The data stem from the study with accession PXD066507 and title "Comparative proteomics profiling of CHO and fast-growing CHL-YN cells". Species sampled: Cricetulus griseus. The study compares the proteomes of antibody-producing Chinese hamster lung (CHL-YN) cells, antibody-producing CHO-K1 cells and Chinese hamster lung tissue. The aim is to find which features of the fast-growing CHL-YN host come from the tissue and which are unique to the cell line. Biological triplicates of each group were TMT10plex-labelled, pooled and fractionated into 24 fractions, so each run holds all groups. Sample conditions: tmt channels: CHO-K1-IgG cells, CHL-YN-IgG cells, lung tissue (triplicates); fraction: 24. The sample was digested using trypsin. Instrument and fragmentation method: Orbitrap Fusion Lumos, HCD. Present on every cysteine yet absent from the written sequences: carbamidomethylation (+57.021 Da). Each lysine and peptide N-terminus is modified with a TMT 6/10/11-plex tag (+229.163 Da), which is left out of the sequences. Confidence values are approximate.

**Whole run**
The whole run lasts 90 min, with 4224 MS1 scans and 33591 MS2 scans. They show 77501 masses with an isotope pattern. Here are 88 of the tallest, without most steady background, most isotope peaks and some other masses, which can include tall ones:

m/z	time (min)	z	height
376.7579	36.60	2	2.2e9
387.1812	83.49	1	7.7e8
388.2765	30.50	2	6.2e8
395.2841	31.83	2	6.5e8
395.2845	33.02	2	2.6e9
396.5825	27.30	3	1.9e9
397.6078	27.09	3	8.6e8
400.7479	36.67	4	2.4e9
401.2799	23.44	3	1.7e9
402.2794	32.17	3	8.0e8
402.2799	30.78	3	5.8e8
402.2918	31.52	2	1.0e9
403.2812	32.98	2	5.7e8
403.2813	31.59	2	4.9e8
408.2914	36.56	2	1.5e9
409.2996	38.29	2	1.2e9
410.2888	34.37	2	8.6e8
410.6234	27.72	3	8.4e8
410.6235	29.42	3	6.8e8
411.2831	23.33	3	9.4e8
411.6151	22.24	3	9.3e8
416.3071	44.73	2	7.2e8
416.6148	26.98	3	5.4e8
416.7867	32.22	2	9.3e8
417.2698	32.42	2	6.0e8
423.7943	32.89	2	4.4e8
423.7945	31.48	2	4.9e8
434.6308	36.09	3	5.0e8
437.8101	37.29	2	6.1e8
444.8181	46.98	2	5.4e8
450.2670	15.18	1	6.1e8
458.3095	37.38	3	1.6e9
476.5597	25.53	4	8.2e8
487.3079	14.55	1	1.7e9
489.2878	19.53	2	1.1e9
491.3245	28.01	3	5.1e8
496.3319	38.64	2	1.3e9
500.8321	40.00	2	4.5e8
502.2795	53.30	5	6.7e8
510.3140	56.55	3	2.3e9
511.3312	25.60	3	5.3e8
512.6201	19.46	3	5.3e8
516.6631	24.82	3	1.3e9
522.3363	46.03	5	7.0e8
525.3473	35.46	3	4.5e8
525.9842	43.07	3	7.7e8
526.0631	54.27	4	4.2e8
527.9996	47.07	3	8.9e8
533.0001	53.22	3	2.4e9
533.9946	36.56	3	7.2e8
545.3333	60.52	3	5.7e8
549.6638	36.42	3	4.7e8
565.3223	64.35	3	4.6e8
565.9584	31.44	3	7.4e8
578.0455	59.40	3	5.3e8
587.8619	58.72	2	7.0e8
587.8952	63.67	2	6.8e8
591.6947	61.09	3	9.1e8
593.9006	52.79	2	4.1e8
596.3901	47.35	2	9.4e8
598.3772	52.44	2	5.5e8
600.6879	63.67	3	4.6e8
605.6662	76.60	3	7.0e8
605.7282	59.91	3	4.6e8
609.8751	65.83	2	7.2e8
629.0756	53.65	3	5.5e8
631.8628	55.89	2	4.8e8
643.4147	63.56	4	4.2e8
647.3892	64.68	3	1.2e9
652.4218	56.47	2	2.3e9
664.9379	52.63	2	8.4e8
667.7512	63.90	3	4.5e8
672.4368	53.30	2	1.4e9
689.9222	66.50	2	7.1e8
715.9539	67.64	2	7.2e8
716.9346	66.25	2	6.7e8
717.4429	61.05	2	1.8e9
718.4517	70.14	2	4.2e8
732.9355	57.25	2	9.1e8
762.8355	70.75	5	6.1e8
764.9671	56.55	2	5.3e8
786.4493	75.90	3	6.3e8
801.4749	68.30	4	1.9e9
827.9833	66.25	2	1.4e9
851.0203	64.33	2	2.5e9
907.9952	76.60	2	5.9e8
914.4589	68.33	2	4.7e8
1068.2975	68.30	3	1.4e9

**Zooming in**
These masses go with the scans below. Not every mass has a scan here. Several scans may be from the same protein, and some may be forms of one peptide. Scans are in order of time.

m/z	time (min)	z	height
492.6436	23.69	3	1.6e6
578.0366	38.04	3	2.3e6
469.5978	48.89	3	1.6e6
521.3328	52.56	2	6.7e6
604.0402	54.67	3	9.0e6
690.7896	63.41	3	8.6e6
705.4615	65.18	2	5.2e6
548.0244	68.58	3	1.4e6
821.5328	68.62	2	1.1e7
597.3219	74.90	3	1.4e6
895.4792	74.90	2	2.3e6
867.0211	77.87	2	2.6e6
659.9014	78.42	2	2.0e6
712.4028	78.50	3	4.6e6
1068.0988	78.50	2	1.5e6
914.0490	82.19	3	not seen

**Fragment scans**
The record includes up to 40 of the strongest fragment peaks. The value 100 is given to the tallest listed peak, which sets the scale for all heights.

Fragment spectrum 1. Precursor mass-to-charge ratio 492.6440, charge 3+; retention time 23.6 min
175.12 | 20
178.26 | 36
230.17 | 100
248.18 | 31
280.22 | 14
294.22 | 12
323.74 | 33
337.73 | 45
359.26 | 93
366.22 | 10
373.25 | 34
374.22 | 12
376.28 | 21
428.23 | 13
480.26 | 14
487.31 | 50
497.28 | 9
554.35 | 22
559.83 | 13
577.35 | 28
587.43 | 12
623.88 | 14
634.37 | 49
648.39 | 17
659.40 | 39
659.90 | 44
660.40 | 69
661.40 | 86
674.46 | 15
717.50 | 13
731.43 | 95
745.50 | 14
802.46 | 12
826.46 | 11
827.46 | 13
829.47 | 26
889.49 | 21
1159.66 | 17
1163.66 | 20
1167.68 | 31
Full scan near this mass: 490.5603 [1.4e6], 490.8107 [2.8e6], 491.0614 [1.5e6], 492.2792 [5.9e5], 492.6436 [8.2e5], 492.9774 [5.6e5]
Candidate: KASPGGVFVR
Match confidence: 85%
Could also be: KSAPGGVFVR (prob. 10%)
The order of two neighbouring residues is in doubt.
Protein: Ankyrin repeat domain-containing protein 42 (H671_3g8548, A0A061IFC6)
Identified fragments under the best match: y1 175.12 | tag ion 230.17 | b1^2 294.22 | y7^2 366.22 | b3^2 373.25 | y5 577.35 | b1 587.43 | y6 634.37 | a3 717.50 | y7 731.43 | b3 745.50 | y9 889.49

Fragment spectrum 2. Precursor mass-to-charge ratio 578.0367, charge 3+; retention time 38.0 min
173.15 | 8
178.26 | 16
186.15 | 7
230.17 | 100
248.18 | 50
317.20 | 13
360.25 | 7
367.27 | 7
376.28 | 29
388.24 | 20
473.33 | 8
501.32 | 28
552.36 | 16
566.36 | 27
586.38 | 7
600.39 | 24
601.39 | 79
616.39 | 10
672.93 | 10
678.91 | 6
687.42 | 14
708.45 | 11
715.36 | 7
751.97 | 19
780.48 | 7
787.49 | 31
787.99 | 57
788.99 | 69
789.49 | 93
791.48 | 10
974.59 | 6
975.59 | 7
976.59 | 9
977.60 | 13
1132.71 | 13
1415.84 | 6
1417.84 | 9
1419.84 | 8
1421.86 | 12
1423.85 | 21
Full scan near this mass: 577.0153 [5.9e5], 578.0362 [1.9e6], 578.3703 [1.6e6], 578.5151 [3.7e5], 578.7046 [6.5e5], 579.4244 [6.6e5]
Candidate: SALVSSKPQK
Match confidence: 99%
Protein: Chromosome alignment-maintaining phosphoprotein 1 (Champ1, A0A9J7EZD3)
Identified fragments: tag ion 230.17 | b1 317.20 | a2 360.25 | y1 376.28 | b2 388.24 | a3 473.33 | b3 501.32 | b7^2 566.36 | b4 600.39 | y3 601.39 | y7^2 616.39 | y8^2 672.93 | b9^2 678.91 | b5 687.42 | y9^2 708.45 | y6 1132.71

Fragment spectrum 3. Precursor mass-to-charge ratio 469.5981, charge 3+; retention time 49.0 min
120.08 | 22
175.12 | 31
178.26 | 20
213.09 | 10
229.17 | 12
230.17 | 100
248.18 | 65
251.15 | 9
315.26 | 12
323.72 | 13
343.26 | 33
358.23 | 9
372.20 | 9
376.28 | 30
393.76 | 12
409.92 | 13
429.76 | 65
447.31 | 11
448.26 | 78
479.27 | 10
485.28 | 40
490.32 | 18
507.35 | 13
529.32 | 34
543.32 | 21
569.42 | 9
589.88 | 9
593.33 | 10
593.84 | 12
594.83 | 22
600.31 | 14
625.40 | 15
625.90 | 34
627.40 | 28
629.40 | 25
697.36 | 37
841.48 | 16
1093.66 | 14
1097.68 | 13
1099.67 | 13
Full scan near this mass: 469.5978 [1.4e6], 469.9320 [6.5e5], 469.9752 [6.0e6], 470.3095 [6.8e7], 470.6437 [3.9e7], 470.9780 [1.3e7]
Candidate: LFRPDLNM[Oxidation]R
Match confidence: 99%
Protein: Branched-chain-amino-acid aminotransferase (Bcat1, A0A8C2M2P4)
Identified fragments: Imm-F 120.08 | y1 175.12 | tag ion 230.17 | a1 315.26 | b3^2 323.72 | b1 343.26 | y3-CH4SO 372.20 | b5^2 429.76 | prec-CH4SO^3 448.26 | y4-CH4SO 485.28 | b2 490.32 | b7^2 543.32 | y5-CH4SO 600.31 | b3-NH3 629.40 | y6-CH4SO 697.36 | b5-NH3 841.48

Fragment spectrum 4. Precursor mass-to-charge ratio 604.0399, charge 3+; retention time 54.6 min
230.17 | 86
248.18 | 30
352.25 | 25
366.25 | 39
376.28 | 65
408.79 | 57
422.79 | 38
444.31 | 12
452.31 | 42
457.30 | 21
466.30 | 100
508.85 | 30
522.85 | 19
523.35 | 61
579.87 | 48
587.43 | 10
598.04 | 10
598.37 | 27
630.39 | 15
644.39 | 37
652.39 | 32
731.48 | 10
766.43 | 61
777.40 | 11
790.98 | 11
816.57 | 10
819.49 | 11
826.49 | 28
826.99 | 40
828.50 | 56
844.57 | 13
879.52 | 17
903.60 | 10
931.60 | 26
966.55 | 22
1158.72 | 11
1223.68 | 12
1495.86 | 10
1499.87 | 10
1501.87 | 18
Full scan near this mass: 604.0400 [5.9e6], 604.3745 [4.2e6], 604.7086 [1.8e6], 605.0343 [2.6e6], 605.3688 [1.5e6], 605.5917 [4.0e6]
Candidate: KGSLSINEFK
Match confidence: 99%
Protein: Protein S100-A13 (H671_1g1490, A0A061IR84)
Identified fragments: tag ion 230.17 | b3^2 366.25 | y1 376.28 | b4^2 422.79 | b5-H2O^2 457.30 | b5^2 466.30 | b6^2 522.85 | y2 523.35 | b7^2 579.87 | b1 587.43 | prec-H2O^3 598.04 | prec-NH3^3 598.37 | b8^2 644.39 | y3 652.39 | b3 731.48 | y4 766.43 | a4 816.57 | b4 844.57 | y5 879.52 | a5 903.60 | b5 931.60 | y6 966.55 | b7 1158.72 | y9 1223.68

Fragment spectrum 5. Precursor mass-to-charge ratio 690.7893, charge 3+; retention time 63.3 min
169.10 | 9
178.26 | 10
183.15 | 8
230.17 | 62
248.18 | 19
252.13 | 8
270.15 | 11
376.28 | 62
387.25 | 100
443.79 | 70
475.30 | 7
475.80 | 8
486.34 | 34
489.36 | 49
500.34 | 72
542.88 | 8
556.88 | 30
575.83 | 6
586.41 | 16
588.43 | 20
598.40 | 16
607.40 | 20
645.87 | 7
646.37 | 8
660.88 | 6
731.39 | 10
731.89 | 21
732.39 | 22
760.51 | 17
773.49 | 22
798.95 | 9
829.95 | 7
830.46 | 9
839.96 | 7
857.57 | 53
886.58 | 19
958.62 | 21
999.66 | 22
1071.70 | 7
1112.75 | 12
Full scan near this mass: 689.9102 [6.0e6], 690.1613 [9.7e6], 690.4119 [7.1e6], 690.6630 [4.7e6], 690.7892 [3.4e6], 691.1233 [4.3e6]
Candidate: AKDLIITPATVLK
Match confidence: 99%
Protein: Branched-chain-amino-acid aminotransferase (Bcat1, A0A8C2M2P4)
Identified fragments: int(PA) 169.10 | tag ion 230.17 | int(TPA-H2O) 252.13 | int(TPA) 270.15 | y1 376.28 | b3^2 387.25 | b4^2 443.79 | y2 489.36 | b5^2 500.34 | b6^2 556.88 | y3 588.43 | b7-H2O^2 598.40 | b7^2 607.40 | y5 760.51 | b3 773.49 | y6 857.57 | b4 886.58 | y7 958.62 | b5 999.66 | y8 1071.70 | b6 1112.75

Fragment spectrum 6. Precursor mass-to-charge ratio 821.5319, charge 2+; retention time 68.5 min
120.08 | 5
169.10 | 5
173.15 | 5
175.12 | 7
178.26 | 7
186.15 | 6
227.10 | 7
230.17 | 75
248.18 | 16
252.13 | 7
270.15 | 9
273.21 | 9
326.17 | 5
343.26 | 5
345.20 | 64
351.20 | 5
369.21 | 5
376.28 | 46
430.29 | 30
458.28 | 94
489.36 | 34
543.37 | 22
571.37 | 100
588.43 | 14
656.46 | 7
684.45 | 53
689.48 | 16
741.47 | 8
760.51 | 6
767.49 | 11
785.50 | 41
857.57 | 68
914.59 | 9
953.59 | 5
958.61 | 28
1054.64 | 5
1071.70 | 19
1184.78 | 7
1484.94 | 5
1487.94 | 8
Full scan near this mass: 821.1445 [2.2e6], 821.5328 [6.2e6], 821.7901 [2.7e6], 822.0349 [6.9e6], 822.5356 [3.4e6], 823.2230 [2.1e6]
Relative to scan 5, the neutral mass is about 428.30 Da lighter. The peaks in common include scan 5's y1, y2, y3, y5, y6, y7 and y8. Moved by the same mass: scan 5's b3 to 345.20 (b1 here), b4 to 458.28 (b2 here), b5 to 571.37 (b3 here), b6 to 684.45 (b4 here).
Candidate: DLIITPATVLK
Match confidence: 99%
Protein: Branched-chain-amino-acid aminotransferase (Bcat1, A0A8C2M2P4)
Identified fragments: int(PA) 169.10 | tag ion 230.17 | int(TPA-H2O) 252.13 | int(TPA) 270.15 | b1 345.20 | int(PATV) 369.21 | y1 376.28 | a2 430.29 | b2 458.28 | y2 489.36 | a3 543.37 | b3 571.37 | y3 588.43 | a4 656.46 | b4 684.45 | y4 689.48 | y5 760.51 | b5-H2O 767.49 | b5 785.50 | y6 857.57 | b7 953.59 | y7 958.61 | b8 1054.64 | y8 1071.70 | y9 1184.78

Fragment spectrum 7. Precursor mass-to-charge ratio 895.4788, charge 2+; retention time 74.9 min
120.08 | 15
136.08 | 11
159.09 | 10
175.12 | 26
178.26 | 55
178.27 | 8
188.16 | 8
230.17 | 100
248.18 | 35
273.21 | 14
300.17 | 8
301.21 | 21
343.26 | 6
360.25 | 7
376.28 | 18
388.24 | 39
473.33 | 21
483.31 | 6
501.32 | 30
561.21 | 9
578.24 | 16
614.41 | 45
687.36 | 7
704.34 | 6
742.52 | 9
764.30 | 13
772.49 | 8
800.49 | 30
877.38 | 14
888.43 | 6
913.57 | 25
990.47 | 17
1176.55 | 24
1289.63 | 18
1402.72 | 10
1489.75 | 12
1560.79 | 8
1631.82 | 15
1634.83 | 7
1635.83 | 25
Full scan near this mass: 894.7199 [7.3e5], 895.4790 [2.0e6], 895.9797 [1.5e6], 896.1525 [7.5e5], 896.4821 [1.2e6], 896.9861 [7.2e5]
Candidate: ASILWLIGENCER
Match confidence: 99%
Protein: AP-3 complex subunit beta (Ap3b1, G3H316)
Identified fragments: Imm-W 159.09 | y1 175.12 | tag ion 230.17 | a1 273.21 | int(LW) 300.17 | b1 301.21 | a2 360.25 | b2 388.24 | a3 473.33 | b3-H2O 483.31 | b3 501.32 | y4-NH3 561.21 | y4 578.24 | b4 614.41 | y6 764.30 | a5 772.49 | b5 800.49 | y7 877.38 | b6 913.57 | y8 990.47 | y9 1176.55 | y10 1289.63 | y11 1402.72 | y12 1489.75

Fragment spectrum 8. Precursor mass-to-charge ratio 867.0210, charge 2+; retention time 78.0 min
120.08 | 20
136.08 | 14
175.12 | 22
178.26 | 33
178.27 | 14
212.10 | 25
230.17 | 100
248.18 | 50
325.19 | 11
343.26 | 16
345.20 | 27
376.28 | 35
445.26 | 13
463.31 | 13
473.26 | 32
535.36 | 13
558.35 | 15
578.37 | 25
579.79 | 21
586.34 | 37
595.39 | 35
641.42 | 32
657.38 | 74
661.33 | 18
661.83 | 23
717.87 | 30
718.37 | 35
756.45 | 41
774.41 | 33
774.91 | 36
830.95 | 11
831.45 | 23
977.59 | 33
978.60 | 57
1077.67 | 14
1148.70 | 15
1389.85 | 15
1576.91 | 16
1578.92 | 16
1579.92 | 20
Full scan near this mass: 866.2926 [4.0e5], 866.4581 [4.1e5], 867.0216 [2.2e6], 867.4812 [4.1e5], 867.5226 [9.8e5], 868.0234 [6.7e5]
Candidate: DQLAVPWVPPLLR
Match confidence: 99%
Protein: Coiled-coil domain-containing protein 22 (Ccdc22, A0A061HUX4)
Identified fragments: y1 175.12 | tag ion 230.17 | b1 345.20 | a2 445.26 | b2 473.26 | a3 558.35 | y5-NH3 578.37 | b3 586.34 | y5 595.39 | b4 657.38 | b5 756.45 | y8 977.59

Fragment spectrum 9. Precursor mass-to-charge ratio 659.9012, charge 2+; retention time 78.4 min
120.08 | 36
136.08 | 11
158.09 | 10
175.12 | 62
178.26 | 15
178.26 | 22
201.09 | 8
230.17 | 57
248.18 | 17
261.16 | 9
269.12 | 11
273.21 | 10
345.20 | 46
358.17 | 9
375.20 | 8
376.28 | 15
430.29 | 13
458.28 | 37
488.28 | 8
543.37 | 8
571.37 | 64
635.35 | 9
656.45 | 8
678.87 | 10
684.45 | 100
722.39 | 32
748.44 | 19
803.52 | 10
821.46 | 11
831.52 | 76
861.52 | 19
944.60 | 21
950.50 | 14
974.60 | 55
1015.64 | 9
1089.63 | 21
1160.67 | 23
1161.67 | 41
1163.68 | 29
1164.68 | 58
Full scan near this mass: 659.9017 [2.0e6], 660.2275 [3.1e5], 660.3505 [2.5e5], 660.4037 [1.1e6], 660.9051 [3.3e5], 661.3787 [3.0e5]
Candidate: DLLLFLAER
Match confidence: 99%
Protein: Coiled-coil domain-containing protein 22 (Ccdc22, A0A061HUX4)
Identified fragments: Imm-F 120.08 | y1-NH3 158.09 | y1 175.12 | int(AE) 201.09 | tag ion 230.17 | int(LF) 261.16 | b1 345.20 | y3-NH3 358.17 | y3 375.20 | a2 430.29 | b2 458.28 | y4 488.28 | a3 543.37 | b3 571.37 | y5 635.35 | a4 656.45 | b4 684.45 | y6 748.44 | a5 803.52 | b5 831.52 | y7 861.52 | b6 944.60 | y8 974.60 | b7 1015.64

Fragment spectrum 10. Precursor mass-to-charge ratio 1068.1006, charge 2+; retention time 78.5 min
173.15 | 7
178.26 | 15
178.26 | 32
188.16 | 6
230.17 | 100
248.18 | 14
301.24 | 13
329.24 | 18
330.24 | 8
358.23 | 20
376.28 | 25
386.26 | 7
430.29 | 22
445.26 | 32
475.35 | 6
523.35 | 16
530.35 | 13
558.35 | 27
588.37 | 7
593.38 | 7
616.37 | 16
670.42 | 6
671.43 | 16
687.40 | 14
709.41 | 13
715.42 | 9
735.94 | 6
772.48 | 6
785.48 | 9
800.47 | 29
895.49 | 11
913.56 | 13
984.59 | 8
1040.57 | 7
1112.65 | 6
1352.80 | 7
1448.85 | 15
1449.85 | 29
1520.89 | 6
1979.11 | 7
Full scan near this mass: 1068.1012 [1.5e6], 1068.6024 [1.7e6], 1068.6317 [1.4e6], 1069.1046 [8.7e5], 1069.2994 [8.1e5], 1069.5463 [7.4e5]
Candidate: QSIIELAQQWGEFK
Match confidence: 99%
Protein: Branched-chain-amino-acid aminotransferase (Bcat1, A0A8C2M2P4)
Identified fragments: tag ion 230.17 | a1 330.24 | b1 358.23 | y1 376.28 | b2 445.26 | y2 523.35 | a3 530.35 | b3 558.35 | b4 671.43 | y4 709.41 | a5 772.48 | b5 800.47 | y5 895.49 | b6 913.56 | b7 984.59 | b8 1112.65

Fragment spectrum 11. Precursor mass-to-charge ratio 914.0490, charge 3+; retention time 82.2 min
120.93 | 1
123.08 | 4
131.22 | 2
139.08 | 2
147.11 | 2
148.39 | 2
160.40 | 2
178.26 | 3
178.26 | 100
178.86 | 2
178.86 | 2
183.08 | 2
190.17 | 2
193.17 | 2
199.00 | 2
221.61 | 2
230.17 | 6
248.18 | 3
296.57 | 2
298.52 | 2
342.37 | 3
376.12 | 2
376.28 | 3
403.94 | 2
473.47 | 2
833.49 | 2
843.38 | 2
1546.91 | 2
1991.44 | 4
Candidate: no confident match

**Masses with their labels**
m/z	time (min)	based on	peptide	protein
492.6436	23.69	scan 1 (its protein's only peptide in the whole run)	KASPGGVFVR	Ankyrin repeat domain-containing protein 42 (A0A061IFC6) (rests on one peptide)
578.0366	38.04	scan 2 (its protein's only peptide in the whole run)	SALVSSKPQK	Champ1 (rests on one peptide)
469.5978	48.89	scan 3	LFRPDLNM[Oxidation]R	Bcat1
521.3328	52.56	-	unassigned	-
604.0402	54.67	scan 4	KGSLSINEFK	Protein S100-A13 (A0A061IR84)
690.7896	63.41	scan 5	AKDLIITPATVLK	Bcat1
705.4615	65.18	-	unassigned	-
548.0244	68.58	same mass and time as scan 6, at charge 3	DLIITPATVLK	Bcat1
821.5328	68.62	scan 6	DLIITPATVLK	Bcat1
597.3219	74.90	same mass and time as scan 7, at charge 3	ASILWLIGENCER	Ap3b1
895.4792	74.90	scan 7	ASILWLIGENCER	Ap3b1
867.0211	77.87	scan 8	DQLAVPWVPPLLR	Ccdc22
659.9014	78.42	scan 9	DLLLFLAER	Ccdc22
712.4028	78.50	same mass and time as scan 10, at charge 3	QSIIELAQQWGEFK	Bcat1
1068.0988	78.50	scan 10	QSIIELAQQWGEFK	Bcat1
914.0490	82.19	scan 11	unassigned	-

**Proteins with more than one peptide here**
- Scans 3, 5, 6 and 10: 4 peptides of Branched-chain-amino-acid aminotransferase (Bcat1, A0A8C2M2P4). These scans cover residues 87-99, 170-178 and 352-365 of its 446 residues.
- Scans 8 and 9: 2 peptides of Coiled-coil domain-containing protein 22 (Ccdc22, A0A061HUX4). These scans cover residues 99-107 and 136-148 of its 627 residues.